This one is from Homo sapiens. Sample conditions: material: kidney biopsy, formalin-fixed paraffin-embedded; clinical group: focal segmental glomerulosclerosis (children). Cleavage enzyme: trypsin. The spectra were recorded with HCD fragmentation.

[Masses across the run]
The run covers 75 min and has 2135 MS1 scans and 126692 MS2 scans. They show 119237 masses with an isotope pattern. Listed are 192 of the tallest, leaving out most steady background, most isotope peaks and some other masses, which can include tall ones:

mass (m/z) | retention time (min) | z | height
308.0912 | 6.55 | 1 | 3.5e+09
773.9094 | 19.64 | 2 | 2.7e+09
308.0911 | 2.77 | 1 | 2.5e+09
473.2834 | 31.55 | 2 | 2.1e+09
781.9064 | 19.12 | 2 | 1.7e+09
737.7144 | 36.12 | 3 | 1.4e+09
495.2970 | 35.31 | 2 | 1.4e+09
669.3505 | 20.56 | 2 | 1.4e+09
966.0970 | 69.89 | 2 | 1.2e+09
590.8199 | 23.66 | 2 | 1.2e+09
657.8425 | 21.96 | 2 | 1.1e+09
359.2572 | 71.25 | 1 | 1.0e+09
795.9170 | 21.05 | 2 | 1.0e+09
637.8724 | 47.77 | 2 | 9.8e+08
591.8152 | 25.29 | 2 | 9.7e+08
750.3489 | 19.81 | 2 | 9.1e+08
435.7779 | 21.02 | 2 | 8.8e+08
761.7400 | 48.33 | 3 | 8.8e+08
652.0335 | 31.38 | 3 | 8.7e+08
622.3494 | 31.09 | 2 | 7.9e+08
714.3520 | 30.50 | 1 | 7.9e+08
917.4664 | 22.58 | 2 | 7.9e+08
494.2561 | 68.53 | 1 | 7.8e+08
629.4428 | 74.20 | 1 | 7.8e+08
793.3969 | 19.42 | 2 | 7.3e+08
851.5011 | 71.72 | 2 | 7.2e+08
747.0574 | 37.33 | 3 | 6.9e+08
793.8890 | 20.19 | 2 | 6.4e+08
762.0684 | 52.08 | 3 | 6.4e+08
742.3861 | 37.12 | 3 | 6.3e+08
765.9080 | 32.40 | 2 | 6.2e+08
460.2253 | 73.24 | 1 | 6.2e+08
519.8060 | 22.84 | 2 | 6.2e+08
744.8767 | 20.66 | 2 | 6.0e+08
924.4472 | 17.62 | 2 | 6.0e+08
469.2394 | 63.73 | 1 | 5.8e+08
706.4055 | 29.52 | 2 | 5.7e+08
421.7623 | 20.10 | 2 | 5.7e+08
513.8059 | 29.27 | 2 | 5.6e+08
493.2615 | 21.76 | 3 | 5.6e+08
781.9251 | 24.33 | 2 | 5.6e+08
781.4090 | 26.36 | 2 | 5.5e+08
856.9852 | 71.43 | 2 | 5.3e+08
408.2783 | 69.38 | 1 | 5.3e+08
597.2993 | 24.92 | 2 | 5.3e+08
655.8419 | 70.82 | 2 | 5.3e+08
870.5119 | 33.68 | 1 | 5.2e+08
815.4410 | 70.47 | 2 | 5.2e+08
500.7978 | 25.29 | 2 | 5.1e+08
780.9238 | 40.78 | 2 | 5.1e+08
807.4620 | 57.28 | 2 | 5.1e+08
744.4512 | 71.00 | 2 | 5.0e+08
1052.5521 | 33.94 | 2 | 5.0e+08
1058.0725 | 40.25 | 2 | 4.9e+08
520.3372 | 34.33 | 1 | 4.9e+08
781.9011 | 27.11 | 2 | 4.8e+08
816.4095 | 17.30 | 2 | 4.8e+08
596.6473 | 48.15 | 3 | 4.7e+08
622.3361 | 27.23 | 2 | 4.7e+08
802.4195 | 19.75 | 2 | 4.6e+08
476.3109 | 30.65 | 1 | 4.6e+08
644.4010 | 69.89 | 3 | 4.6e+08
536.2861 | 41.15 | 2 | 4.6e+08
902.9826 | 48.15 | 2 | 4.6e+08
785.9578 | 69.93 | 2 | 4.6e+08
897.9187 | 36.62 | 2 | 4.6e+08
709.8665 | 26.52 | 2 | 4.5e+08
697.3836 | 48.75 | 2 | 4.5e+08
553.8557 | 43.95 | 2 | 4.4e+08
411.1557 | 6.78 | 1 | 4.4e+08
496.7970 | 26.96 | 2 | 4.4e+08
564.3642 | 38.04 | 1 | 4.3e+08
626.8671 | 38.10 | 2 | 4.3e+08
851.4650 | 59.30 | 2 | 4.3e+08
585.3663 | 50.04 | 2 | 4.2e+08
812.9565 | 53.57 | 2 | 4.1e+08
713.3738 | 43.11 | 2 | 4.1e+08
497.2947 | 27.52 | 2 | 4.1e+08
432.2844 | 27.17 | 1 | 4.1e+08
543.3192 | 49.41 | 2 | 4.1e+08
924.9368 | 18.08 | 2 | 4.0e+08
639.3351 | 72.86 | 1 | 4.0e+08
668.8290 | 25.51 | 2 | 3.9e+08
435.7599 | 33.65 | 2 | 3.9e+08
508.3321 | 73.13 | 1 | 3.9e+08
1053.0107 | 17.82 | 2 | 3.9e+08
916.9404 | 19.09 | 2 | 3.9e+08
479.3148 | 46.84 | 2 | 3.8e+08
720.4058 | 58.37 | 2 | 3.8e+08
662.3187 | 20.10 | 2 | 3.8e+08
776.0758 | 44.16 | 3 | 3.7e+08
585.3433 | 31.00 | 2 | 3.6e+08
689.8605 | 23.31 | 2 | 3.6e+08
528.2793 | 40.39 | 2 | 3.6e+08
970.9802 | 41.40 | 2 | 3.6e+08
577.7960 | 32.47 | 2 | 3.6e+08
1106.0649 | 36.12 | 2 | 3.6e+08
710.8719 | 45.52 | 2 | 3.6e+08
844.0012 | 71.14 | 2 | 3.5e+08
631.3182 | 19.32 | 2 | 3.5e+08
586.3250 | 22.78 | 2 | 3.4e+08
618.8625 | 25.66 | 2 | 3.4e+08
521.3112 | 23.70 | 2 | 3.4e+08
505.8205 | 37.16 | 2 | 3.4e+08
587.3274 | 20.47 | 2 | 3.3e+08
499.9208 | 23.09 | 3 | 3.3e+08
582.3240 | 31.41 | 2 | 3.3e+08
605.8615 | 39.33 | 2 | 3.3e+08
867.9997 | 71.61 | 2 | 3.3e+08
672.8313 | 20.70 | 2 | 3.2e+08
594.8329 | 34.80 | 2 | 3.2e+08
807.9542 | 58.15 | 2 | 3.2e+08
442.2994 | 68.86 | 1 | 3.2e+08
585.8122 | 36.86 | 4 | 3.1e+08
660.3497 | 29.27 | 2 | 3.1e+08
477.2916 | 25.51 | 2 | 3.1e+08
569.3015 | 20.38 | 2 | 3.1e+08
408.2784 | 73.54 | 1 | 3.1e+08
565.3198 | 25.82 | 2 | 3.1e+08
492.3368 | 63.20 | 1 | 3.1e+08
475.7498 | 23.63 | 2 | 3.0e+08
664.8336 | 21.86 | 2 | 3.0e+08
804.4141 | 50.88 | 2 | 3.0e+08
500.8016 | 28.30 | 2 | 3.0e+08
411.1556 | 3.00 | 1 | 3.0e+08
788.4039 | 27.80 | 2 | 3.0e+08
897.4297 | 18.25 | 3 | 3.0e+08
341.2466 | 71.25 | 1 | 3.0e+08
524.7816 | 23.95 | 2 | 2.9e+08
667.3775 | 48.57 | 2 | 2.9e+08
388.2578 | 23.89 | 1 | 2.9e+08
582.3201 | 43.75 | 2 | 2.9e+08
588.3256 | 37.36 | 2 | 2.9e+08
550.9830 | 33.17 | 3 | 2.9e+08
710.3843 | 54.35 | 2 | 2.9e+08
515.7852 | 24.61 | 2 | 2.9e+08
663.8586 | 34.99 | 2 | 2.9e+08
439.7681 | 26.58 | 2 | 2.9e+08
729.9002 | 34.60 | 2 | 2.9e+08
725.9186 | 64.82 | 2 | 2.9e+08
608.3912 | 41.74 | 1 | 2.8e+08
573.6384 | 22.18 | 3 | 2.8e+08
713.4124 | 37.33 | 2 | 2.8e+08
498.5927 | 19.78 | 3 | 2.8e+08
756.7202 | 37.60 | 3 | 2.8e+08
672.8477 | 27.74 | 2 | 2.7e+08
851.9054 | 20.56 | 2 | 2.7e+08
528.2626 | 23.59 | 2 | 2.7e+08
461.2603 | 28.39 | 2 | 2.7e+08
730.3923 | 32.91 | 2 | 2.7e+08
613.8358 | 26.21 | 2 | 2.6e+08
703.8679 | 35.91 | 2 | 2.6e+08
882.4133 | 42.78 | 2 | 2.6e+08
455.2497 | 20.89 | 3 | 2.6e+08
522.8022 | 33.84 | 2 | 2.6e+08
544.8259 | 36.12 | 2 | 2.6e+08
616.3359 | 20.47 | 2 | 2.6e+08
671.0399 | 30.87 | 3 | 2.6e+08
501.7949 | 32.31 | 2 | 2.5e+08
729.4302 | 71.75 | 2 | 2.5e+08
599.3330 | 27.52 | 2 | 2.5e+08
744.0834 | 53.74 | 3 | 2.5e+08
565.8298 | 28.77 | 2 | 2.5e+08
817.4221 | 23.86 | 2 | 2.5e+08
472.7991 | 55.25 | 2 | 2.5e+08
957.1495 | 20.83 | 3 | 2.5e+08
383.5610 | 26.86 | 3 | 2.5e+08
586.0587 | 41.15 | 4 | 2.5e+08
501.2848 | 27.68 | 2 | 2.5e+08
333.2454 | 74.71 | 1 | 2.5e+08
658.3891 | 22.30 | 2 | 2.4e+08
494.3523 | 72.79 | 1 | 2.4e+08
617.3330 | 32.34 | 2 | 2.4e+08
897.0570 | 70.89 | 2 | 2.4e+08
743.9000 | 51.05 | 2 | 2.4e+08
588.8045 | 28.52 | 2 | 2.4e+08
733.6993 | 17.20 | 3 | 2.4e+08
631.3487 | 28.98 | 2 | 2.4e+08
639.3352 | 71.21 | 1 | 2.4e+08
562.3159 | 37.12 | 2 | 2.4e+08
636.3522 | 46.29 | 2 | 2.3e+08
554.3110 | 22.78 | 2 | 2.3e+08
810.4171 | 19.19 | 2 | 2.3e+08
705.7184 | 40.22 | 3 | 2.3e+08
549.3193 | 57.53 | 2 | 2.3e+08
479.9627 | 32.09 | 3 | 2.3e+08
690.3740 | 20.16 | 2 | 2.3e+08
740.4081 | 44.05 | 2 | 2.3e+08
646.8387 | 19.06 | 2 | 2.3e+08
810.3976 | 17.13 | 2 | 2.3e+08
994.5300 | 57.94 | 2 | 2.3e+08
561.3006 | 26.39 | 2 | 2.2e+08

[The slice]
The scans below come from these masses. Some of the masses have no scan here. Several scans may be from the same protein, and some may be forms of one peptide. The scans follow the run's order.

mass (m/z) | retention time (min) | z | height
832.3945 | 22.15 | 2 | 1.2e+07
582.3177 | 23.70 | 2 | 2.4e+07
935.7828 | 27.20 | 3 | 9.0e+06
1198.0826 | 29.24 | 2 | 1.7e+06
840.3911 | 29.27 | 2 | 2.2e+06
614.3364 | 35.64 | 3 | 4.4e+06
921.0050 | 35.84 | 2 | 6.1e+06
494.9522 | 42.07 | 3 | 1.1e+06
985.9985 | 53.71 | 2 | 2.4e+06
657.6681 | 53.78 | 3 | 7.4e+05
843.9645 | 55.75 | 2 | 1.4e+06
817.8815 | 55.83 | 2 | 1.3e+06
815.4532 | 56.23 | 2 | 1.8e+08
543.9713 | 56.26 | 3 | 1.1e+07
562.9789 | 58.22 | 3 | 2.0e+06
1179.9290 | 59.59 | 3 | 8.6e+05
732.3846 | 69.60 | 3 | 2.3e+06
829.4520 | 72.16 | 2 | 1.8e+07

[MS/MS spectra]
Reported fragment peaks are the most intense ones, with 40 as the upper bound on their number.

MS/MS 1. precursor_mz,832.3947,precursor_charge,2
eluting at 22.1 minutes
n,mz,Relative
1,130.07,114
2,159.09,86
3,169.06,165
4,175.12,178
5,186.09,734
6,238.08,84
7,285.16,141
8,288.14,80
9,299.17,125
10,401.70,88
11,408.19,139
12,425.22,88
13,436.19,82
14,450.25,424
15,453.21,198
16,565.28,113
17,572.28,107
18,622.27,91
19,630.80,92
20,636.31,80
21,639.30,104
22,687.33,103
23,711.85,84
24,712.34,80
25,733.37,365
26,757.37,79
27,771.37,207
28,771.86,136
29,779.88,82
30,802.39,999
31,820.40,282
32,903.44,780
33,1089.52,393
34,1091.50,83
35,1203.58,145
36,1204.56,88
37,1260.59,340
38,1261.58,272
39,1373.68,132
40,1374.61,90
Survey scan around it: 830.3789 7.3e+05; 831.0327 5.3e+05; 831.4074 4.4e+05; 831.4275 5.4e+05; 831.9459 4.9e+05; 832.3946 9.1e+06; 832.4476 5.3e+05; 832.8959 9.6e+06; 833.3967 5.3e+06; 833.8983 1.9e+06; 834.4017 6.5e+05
Peak labels: -
Top candidate: no peptide assigned

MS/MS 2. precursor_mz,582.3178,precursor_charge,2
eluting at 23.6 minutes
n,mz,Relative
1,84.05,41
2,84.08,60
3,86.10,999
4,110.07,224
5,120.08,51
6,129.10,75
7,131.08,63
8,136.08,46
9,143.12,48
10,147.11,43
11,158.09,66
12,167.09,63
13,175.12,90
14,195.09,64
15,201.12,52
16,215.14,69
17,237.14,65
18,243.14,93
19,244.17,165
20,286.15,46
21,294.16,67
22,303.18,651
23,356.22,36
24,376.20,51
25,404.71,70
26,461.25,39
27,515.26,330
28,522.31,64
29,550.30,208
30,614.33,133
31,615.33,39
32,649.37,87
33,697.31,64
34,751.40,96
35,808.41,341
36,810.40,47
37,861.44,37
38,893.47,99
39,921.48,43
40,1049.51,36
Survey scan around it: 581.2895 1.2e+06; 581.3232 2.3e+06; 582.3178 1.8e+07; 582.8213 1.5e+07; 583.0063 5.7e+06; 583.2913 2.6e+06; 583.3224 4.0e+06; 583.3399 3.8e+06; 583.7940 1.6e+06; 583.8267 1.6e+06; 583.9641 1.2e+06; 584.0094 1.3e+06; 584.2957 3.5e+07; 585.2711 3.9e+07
Peak labels: 175.12 (y1 +R), 303.18 (y2 +Q), 515.26 (y4 +PD), 614.33 (y5 +V), 751.40 (y6 +H), 376.20 (y6²⁺), 808.41 (y7 +G), 404.71 (y7²⁺), 921.48 (y8 +I), 461.25 (y8²⁺), 243.14 (b2 +[Formyl]-TL), 356.22 (b3 +I), 550.30 (b5 +GH), 649.37 (b6 +V), 861.44 (b8 +PD), 158.09 (y1-NH3), 286.15 (y2-NH3), 215.14 (a2), 167.09 (int(GH-CO)), 195.09 (int(GH)), 237.14 (int(HV)), 294.16 (int(GHV)), 84.05 (Imm-Q-NH3), 86.10 (Imm-L/I), 110.07 (Imm-H)
Top candidate: [Formyl]-TLIGHVPDQR
Confidence: 85%
Next best: none in contention

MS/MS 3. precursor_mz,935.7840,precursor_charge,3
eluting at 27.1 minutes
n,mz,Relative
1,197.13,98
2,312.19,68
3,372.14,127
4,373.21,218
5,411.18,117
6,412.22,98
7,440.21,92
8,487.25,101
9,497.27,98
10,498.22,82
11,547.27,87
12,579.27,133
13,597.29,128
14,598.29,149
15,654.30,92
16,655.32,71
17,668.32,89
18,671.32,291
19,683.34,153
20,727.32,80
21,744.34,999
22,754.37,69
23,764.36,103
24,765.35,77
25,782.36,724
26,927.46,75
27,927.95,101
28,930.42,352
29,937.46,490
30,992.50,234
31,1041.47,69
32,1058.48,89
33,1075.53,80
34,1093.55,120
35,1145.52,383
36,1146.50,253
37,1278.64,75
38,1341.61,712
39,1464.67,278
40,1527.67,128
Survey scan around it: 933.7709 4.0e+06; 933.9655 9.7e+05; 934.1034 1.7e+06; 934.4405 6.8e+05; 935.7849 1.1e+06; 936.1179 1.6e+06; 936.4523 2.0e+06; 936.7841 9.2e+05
Peak labels: 373.21 (y3 +PEK), 487.25 (y4 +N), 744.34 (y6 +PC[Carbamidomethyl]), 930.42 (y7 +W), 1058.48 (y8 +Q), 1145.52 (y9 +S), 1341.61 (y11 +PV), 671.32 (y11²⁺), 1527.67 (y13 +GE), 764.36 (y13²⁺), 411.18 (b3 +C[Carbamidomethyl]LH), 498.22 (b4 +S), 597.29 (b5 +V), 654.30 (b6 +G), 782.36 (b7 +Q), 440.21 (b8²⁺ +P), 992.50 (b9 +L), 1093.55 (b10 +T), 547.27 (b10²⁺), 1278.64 (b12 +GQ), 668.32 (b13²⁺ +G), 1464.67 (b14 +E), 727.32 (y6-NH3), 1041.47 (y8-NH3), 579.27 (b5-H2O), 765.35 (b7-NH3), 1075.53 (b10-H2O), 754.37 (a7), 197.13 (int(PV)), 312.19 (int(PLT)), 372.14 (int(PC[Carbamidomethyl]N)), 497.27 (int(PLTGQ))
Top candidate: C[Carbamidomethyl]LHSVGQPLTGQGEPVSQWPC[Carbamidomethyl]NPEK
Confidence: 99%
Next best: none in contention

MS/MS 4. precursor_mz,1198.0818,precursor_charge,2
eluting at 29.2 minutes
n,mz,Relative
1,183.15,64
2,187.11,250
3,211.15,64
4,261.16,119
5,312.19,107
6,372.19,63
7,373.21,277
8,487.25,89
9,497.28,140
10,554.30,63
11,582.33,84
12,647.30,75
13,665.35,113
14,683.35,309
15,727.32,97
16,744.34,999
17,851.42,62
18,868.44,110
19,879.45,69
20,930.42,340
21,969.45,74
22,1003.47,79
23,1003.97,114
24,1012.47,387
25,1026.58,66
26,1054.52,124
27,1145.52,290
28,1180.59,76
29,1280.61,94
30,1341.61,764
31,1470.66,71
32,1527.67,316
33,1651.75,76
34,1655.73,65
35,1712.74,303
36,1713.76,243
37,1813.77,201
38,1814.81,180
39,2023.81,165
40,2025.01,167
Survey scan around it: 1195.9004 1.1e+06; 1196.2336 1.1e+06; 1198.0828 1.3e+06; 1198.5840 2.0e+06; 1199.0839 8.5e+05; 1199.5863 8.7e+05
Compared with scan 3, this peptide measures about 410.18 Da lighter. Recurring here: that scan's y3, y4, y6, y7, y9, y11 and y13. Shifted by that mass: scan 3's b5 to 187.11 (b2 here), b7 to 372.19 (b4 here), b9 to 582.33 (b6 here), b12 to 868.44 (b9 here).
Peak labels: 373.21 (y3 +PEK), 487.25 (y4 +N), 744.34 (y6 +PC[Carbamidomethyl]), 930.42 (y7 +W), 1145.52 (y9 +SQ), 1341.61 (y11 +PV), 1470.66 (y12 +E), 1527.67 (y13 +G), 1655.73 (y14 +Q), 1712.74 (y15 +G), 1012.47 (y18²⁺ +PLT), 187.11 (b2 +SV), 372.19 (b4 +GQ), 582.33 (b6 +PL), 868.44 (b9 +TGQ), 1054.52 (b11 +GE), 727.32 (y6-NH3), 1003.47 (y18-H2O²⁺), 1003.97 (y18-NH3²⁺), 851.42 (b9-NH3), 183.15 (int(PL-CO)), 211.15 (int(PL)), 312.19 (int(PLT))
Top candidate: SVGQPLTGQGEPVSQWPC[Carbamidomethyl]NPEK
Confidence: 99%
Next best: none in contention

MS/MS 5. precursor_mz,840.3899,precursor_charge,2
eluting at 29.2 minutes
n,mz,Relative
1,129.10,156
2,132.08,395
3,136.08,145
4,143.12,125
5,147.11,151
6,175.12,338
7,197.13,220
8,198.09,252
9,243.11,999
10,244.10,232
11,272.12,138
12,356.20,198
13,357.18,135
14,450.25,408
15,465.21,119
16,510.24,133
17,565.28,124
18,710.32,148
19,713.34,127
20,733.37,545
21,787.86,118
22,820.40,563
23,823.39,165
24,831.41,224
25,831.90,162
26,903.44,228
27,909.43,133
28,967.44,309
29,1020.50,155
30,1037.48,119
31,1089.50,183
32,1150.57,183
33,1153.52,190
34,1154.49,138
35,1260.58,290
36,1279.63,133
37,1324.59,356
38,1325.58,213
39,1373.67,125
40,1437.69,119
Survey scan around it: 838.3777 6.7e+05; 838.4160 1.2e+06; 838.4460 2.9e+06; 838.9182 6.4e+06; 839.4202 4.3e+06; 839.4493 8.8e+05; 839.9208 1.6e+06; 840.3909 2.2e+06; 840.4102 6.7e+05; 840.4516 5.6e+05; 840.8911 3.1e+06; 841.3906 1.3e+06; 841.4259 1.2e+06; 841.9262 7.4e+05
Peak labels: 175.12 (y1 +R), 450.25 (y3 +FQ), 565.28 (y4 +D), 733.37 (y6 +PA), 820.40 (y7 +S), 967.44 (y8 +M[Oxidation]), 1153.52 (y9 +W), 1324.59 (y11 +GN), 1437.69 (y12 +L), 243.11 (b2 +[Carbamidomethyl]-GQ), 356.20 (b3 +L), 713.34 (b6 +GNW), 903.44 (y8-CH4SO), 1260.58 (y11-CH4SO), 1373.67 (y12-CH4SO), 510.24 (b5-NH3)
Top candidate: [Carbamidomethyl]-GQLGNWM[Oxidation]SPADFQR
Confidence: 70%
Next best: none in contention

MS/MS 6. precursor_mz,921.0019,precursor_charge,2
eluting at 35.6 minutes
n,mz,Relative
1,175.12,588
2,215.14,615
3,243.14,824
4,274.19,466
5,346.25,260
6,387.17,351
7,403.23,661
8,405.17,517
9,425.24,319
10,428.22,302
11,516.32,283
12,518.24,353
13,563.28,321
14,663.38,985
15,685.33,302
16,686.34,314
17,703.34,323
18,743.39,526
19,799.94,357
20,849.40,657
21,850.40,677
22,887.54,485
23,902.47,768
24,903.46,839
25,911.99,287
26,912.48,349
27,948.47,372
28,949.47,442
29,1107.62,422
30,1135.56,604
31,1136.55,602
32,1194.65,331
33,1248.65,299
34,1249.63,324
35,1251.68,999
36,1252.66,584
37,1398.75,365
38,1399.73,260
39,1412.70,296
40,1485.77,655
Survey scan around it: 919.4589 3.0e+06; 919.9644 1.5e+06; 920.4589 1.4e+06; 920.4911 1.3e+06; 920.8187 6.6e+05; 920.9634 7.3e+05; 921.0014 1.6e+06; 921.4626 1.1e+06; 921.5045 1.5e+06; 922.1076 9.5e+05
Peak labels: 346.25 (y3 +GK[Methyl]K), 887.54 (y9), 1107.62 (y11 +GY), 1194.65 (y12 +S), 1251.68 (y13 +G), 1398.75 (y14 +F), 1485.77 (y15 +S), 743.39 (y15²⁺), 799.94 (y16²⁺ +I), 243.14 (b2 +EI), 425.24 (b4-H2O), 215.14 (a2), 911.99 (parent-H2O²⁺)
Top candidate: EIISFGSGYGGNSLLGK[Methyl]K
Confidence: 35%
Next best: none in contention

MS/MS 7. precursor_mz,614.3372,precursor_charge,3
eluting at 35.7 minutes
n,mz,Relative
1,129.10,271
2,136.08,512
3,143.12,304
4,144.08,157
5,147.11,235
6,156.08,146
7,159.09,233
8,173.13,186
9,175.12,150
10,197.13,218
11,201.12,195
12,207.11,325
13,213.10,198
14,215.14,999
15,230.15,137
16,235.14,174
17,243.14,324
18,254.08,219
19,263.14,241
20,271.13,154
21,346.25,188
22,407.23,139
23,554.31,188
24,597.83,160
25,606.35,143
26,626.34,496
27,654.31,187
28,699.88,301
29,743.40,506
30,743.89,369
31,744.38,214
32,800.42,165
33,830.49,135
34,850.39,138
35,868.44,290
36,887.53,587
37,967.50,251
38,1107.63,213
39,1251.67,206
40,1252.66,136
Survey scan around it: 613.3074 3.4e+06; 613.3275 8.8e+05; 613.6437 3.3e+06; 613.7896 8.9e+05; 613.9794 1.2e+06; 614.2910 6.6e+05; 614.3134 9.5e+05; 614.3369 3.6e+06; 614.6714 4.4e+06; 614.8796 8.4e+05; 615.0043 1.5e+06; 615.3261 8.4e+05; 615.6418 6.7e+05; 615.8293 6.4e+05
Peak labels: 147.11 (y1 +K), 346.25 (y3 +GK[Methyl]), 887.53 (y9), 1107.63 (y11 +GY), 554.31 (y11²⁺), 597.83 (y12²⁺ +S), 1251.67 (y13 +G), 626.34 (y13²⁺), 699.88 (y14²⁺ +F), 743.40 (y15²⁺ +S), 243.14 (b2 +EI), 129.10 (y1-H2O), 215.14 (a2), 173.13 (int(IS-CO)), 201.12 (int(IS)), 136.08 (Imm-Y)
Top candidate: EIISFGSGYGGNSLLGK[Methyl]K
Confidence: 85%
Next best: none in contention

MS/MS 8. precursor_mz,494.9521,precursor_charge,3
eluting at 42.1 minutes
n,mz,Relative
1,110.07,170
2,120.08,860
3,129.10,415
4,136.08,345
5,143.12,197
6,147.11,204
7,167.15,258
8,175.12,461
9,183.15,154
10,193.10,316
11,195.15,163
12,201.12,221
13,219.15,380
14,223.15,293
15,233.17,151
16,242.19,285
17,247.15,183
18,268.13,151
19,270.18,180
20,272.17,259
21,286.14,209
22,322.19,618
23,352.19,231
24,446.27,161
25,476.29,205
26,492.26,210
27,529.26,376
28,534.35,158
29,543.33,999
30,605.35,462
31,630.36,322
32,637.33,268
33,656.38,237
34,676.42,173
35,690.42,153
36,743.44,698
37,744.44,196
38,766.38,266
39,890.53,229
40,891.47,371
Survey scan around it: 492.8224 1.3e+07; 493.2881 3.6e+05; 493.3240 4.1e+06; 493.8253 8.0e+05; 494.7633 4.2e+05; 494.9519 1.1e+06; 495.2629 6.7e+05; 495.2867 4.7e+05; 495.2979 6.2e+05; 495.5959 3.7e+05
Peak labels: 175.12 (y1 +R), 446.27 (y4 +TGI), 543.33 (y5 +P), 270.18 (b2 +[Carbamidomethyl]-VL), 529.26 (b5 +SGD), 129.10 (a1), 242.19 (a2), 286.14 (int(GDL))
Top candidate: [Carbamidomethyl]-VLSGDLGQLPTGIR
Confidence: 40%
Next best: none in contention

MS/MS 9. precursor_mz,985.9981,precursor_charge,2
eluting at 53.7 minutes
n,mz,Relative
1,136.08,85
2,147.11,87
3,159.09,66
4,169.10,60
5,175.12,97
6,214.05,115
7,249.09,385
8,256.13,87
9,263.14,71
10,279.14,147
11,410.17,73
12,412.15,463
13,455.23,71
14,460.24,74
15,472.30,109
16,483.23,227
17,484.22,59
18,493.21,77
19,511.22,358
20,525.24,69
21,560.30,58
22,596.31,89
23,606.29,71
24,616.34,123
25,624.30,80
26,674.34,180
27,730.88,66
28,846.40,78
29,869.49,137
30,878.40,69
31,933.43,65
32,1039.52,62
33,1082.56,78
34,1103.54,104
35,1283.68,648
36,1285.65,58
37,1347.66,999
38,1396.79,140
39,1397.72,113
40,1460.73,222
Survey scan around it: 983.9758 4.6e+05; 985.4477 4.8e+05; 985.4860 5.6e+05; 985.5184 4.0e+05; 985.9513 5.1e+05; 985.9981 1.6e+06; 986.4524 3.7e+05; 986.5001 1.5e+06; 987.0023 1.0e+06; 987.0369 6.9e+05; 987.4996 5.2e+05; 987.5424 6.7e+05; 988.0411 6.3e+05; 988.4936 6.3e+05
Peak labels: 175.12 (y1 +R), 472.30 (y4 +PLS), 616.34 (y6 +GS), 869.49 (y9 +GPV), 1103.54 (y11 +SM[Oxidation]), 1347.66 (y13 +PF), 674.34 (y13²⁺), 1460.73 (y14 +L), 730.88 (y14²⁺), 249.09 (b2 +TM[Oxidation]), 412.15 (b3 +Y), 511.22 (b4 +V), 624.30 (b5 +L), 1283.68 (y13-CH4SO), 493.21 (b4-H2O), 606.29 (b5-H2O), 483.23 (a4), 596.31 (a5), 263.14 (int(YV)), 410.17 (int(M[Oxidation]YV)), 136.08 (Imm-Y)
Top candidate: TM[Oxidation]YVLPFSM[Oxidation]GPVGSPLSR
Confidence: 99%
Next best: none in contention

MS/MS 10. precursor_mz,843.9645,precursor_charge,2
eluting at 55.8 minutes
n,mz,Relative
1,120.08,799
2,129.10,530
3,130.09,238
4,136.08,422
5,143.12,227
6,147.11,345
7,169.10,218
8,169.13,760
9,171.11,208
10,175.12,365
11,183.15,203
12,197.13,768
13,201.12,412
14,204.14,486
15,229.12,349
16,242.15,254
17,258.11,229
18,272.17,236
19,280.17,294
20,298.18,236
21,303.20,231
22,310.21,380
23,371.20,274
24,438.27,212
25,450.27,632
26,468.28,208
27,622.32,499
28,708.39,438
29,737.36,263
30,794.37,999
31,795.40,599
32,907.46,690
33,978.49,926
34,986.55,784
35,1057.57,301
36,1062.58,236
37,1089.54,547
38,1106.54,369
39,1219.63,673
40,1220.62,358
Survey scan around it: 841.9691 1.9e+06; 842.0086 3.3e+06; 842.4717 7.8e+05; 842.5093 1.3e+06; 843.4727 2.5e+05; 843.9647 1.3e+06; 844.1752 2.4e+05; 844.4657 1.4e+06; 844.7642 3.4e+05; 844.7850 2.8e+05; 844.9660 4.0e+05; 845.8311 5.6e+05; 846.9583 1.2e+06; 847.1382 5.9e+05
Peak labels: 147.11 (y1 +K), 622.32 (y5), 737.36 (y6 +D), 794.37 (y7 +G), 907.46 (y8 +L), 978.49 (y9 +A), 1106.54 (y10 +Q), 1219.63 (y11 +L), 708.39 (y13²⁺ +PV), 171.11 (b2 +LG), 272.17 (b3 +T), 468.28 (b5 +PV), 129.10 (y1-H2O), 130.09 (y1-NH3), 450.27 (b5-H2O), 143.12 (a2), 169.13 (int(PV-CO)), 197.13 (int(PV)), 242.15 (int(LQ)), 280.17 (int(TPV-H2O)), 298.18 (int(TPV)), 310.21 (int(PVL)), 438.27 (int(PVLQ)), 120.08 (Imm-F)
Top candidate: LGTPVLQALGDGD[Carbamidomethyl]FVK
Confidence: 25%
Next best: LGTPVLQALGDGDFVK[Carbamidomethyl] (prob. 5%)
Positional isomers that this scan does not fully resolve.

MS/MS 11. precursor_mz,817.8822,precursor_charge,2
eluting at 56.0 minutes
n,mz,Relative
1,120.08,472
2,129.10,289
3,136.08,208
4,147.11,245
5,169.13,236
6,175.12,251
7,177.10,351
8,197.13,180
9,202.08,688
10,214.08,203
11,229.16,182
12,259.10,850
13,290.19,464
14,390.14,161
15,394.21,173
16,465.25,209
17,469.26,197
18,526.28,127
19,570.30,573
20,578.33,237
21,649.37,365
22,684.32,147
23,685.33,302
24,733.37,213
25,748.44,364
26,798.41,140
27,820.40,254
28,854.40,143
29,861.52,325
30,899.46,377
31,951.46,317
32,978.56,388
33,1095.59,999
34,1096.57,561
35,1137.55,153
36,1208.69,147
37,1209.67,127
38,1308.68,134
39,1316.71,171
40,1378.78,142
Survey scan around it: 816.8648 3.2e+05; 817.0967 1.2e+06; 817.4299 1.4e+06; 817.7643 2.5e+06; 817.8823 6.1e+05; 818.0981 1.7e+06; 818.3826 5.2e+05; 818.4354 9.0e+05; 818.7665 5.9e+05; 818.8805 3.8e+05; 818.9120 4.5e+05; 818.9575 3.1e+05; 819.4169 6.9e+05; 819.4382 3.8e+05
Peak labels: 175.12 (y1 +R), 733.37 (y6), 820.40 (y7 +S), 951.46 (y8 +M), 214.08 (b2 +[Formyl]-GQ), 684.32 (b6), 120.08 (Imm-F)
Top candidate: [Formyl]-GQLGNWMSPADFQR
Confidence: 40%
Next best: none in contention

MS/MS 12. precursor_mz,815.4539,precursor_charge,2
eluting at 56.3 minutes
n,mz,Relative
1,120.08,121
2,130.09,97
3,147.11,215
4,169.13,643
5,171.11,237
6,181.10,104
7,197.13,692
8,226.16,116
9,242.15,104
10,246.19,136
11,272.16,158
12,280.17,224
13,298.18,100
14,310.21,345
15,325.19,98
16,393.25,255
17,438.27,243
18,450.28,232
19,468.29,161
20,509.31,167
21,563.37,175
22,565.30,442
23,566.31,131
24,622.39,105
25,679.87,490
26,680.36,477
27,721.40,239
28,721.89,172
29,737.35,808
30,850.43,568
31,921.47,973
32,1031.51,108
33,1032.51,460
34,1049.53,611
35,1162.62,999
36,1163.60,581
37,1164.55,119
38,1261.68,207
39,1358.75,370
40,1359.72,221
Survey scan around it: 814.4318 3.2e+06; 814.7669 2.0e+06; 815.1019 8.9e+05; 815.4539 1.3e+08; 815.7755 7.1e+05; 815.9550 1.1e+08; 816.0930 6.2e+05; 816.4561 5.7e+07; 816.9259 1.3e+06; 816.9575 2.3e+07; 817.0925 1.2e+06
Peak labels: 147.11 (y1 +K), 246.19 (y2 +V), 393.25 (y3 +F), 565.30 (y5 +GD), 737.35 (y7 +GD), 850.43 (y8 +L), 921.47 (y9 +A), 1049.53 (y10 +Q), 1162.62 (y11 +L), 1261.68 (y12 +V), 1358.75 (y13 +P), 679.87 (y13²⁺), 171.11 (b2 +LG), 272.16 (b3 +T), 468.29 (b5 +PV), 130.09 (y1-NH3), 1031.51 (y10-H2O), 1032.51 (y10-NH3), 721.40 (y14-H2O²⁺), 721.89 (y14-NH3²⁺), 450.28 (b5-H2O), 169.13 (int(PV-CO)), 197.13 (int(PV)), 242.15 (int(LQ)), 280.17 (int(TPV-H2O)), 298.18 (int(TPV)), 310.21 (int(PVL)), 438.27 (int(PVLQ)), 509.31 (int(PVLQA)), 120.08 (Imm-F)
Top candidate: LGTPVLQALGDGDFVK
Confidence: 99%
Next best: none in contention

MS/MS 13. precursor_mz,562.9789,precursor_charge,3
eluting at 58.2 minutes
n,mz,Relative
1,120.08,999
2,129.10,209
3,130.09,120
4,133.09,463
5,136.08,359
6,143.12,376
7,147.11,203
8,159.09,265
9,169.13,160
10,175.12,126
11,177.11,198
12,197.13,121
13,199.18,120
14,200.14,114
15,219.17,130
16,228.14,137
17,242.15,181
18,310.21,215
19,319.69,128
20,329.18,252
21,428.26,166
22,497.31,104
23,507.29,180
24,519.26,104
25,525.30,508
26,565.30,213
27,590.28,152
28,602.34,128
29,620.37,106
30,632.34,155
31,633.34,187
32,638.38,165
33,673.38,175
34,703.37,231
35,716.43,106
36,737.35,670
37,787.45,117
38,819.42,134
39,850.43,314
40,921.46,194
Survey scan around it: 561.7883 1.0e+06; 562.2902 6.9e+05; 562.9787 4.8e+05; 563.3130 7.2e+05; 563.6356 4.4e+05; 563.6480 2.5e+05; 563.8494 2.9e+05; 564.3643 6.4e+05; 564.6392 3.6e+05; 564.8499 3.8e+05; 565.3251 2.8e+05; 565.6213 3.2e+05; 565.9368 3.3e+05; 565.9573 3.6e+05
Relative to scan 12, this peptide measures about 57.02 Da heavier. Shared peaks include that scan's y1, y5, y7, y8 and y9. Shifted by that mass: that scan's b2 to 228.14, b3 to 329.18, b5 to 525.30.
Peak labels: 147.11 (y1 +K), 197.13 (y3²⁺ +FV), 565.30 (y5 +GD), 737.35 (y7 +GD), 850.43 (y8 +L), 921.46 (y9 +A), 228.14 (b2 +[Carbamidomethyl]-LG), 329.18 (b3 +T), 525.30 (b5 +PV), 638.38 (b6 +L), 129.10 (y1-H2O), 130.09 (y1-NH3), 507.29 (b5-H2O), 620.37 (b6-H2O), 143.12 (a1), 200.14 (a2), 497.31 (a5), 242.15 (int(LQ)), 310.21 (int(PVL)), 120.08 (Imm-F)
Top candidate: [Carbamidomethyl]-LGTPVLQALGDGDFVK
Confidence: 70%
Next best: none in contention

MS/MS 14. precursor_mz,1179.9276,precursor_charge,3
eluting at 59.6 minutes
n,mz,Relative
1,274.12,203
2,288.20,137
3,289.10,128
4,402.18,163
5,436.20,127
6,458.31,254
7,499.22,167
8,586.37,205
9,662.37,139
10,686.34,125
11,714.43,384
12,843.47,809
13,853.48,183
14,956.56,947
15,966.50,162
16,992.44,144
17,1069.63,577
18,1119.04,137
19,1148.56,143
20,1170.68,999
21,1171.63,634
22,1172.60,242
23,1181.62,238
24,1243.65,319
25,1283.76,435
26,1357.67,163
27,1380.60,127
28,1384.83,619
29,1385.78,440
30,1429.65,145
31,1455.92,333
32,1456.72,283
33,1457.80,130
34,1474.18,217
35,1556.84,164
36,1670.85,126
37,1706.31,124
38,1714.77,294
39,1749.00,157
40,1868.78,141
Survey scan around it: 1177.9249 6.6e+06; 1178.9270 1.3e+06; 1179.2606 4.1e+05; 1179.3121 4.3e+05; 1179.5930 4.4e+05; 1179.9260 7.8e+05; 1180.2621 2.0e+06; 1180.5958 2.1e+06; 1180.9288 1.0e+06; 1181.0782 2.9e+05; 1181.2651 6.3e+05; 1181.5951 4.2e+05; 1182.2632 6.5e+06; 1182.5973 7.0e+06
Peak labels: 288.20 (y2 +IR), 458.31 (y4 +GL), 586.37 (y5 +Q), 714.43 (y6 +Q), 843.47 (y7 +E), 956.56 (y8 +L), 1069.63 (y9 +L), 1170.68 (y10 +T), 1283.76 (y11 +L), 1384.83 (y12 +T), 274.12 (b2 +LC[Carbamidomethyl]), 402.18 (b3 +Q), 992.44 (b8), 1380.60 (b11 +IC[Carbamidomethyl]D), 289.10 (int(C[Carbamidomethyl]Q))
Top candidate: LC[Carbamidomethyl]QPEGIH[Carbamidomethyl]IC[Carbamidomethyl]DGTEAENTATLTLLEQQGLIR
Confidence: 25%
Next best: none in contention

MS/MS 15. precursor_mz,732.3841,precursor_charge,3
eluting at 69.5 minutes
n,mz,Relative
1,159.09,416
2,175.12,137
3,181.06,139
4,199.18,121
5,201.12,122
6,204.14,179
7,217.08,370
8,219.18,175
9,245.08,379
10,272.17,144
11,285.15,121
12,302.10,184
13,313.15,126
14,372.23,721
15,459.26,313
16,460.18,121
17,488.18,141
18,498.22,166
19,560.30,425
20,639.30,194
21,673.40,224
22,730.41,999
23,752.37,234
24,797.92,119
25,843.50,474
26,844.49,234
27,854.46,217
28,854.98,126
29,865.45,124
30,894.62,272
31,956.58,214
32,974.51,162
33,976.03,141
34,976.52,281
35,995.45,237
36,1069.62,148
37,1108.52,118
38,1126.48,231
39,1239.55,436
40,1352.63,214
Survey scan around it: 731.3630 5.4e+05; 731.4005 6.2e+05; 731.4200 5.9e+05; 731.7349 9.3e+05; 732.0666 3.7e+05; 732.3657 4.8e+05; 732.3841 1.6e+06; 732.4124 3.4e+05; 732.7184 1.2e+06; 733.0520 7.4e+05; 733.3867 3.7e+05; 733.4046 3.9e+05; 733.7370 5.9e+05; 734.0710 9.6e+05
Peak labels: 204.14 (y2 +GK), 372.23 (y4 +PA), 459.26 (y5 +S), 560.30 (y6 +T), 673.40 (y7 +I), 730.41 (y8 +G), 843.50 (y9 +L), 956.58 (y10 +I), 797.92 (y15²⁺), 854.46 (y16²⁺ +L), 976.03 (y18²⁺ +GW), 245.08 (b2 +DE), 302.10 (b3 +G), 488.18 (b4 +W), 498.22 (b8²⁺), 1126.48 (b9 +M), 1239.55 (b10 +L), 1352.63 (b11 +I), 217.08 (a2), 159.09 (Imm-W)
Top candidate: DEGWLAEH[Carbamidomethyl]MLILGITSPAGK
Confidence: 65%
Next best: DEGWLAE[Carbamidomethyl]HMLILGITSPAGK (prob. 5%)
Positional isomers that this scan does not fully resolve.

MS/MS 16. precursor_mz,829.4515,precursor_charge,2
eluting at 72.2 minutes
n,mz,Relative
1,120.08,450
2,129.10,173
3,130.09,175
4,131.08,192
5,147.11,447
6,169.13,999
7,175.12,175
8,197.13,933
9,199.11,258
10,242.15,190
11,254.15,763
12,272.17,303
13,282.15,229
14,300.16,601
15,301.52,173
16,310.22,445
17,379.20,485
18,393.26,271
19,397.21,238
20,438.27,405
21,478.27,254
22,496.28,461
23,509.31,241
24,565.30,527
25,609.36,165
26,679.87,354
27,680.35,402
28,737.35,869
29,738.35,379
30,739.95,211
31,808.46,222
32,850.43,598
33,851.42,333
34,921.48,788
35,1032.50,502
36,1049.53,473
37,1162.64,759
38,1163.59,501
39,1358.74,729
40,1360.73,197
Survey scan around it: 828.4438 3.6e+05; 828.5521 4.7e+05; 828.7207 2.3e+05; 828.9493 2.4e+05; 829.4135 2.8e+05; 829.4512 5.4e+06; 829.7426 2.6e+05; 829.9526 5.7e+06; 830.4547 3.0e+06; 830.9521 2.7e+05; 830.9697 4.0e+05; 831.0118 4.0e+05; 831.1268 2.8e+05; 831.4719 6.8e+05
Relative to scan 12, this peptide measures about 28.00 Da heavier. The peaks in common include that scan's y3, y5, y7, y8, y9, y10, y13 and y13²⁺. Shifted by that mass: that scan's b2 to 199.11, b3 to 300.16, b5 to 496.28.
Peak labels: 147.11 (y1 +K), 393.26 (y3 +FV), 565.30 (y5 +GD), 737.35 (y7 +GD), 850.43 (y8 +L), 921.48 (y9 +A), 1049.53 (y10 +Q), 1358.74 (y13 +PVL), 679.87 (y13²⁺), 199.11 (b2 +[Formyl]-LG), 300.16 (b3 +T), 397.21 (b4 +P), 496.28 (b5 +V), 609.36 (b6 +L), 808.46 (b8 +QA), 129.10 (y1-H2O), 130.09 (y1-NH3), 1032.50 (y10-NH3), 282.15 (b3-H2O), 379.20 (b4-H2O), 478.27 (b5-H2O), 272.17 (a3), 169.13 (int(PV-CO)), 197.13 (int(PV)), 242.15 (int(LQ)), 438.27 (int(PVLQ)), 509.31 (int(PVLQA)), 120.08 (Imm-F)
Top candidate: [Formyl]-LGTPVLQALGDGDFVK
Confidence: 85%
Next best: none in contention

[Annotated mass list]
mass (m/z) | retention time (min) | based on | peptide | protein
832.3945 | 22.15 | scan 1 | unassigned | -
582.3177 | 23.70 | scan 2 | [Formyl]-TLIGHVPDQR | PCK2
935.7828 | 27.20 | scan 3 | C[Carbamidomethyl]LHSVGQPLTGQGEPVSQWPC[Carbamidomethyl]NPEK | PCK2
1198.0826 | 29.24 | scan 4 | SVGQPLTGQGEPVSQWPC[Carbamidomethyl]NPEK | PCK2
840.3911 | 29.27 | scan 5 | [Carbamidomethyl]-GQLGNWM[Oxidation]SPADFQR (uncertain) | PCK2, if the peptide is right
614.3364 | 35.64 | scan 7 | EIISFGSGYGGNSLLGK[Methyl]K | PCK2 (or a close relative)
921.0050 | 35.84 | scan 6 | EIISFGSGYGGNSLLGK[Methyl]K (only a guess) | PCK2 (or a close relative), if the peptide is right
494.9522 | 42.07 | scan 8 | [Carbamidomethyl]-VLSGDLGQLPTGIR (only a guess) | PCK2, if the peptide is right
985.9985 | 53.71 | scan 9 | TM[Oxidation]YVLPFSM[Oxidation]GPVGSPLSR | PCK2
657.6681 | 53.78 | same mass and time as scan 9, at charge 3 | TM[Oxidation]YVLPFSM[Oxidation]GPVGSPLSR | PCK2
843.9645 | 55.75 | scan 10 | LGTPVLQALGDGD[Carbamidomethyl]FVK (only a guess) | PCK2, if the peptide is right
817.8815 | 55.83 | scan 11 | [Formyl]-GQLGNWMSPADFQR (only a guess) | PCK2, if the peptide is right
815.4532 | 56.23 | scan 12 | LGTPVLQALGDGDFVK | PCK2
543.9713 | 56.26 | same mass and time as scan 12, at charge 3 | LGTPVLQALGDGDFVK | PCK2
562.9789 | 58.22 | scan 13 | [Carbamidomethyl]-LGTPVLQALGDGDFVK (uncertain) | PCK2, if the peptide is right
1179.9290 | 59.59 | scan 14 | LC[Carbamidomethyl]QPEGIH[Carbamidomethyl]IC[Carbamidomethyl]DGTEAENTATLTLLEQQGLIR (only a guess) | PCK2, if the peptide is right
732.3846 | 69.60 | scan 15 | DEGWLAEH[Carbamidomethyl]MLILGITSPAGK (uncertain) | PCK2, if the peptide is right
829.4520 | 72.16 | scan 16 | [Formyl]-LGTPVLQALGDGDFVK | PCK2

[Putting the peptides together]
- Scans 2, 3, 4, 7, 9, 12 and 16: 6 peptides of Phosphoenolpyruvate carboxykinase [GTP], mitochondrial (PCK2, Q16822). These scans cover residues 156-173 and 194-262 of its 640 residues. 1 of the peptides could also come from a close relative. Scans 5, 6, 8, 10, 11, 13, 14 and 15 may belong here too.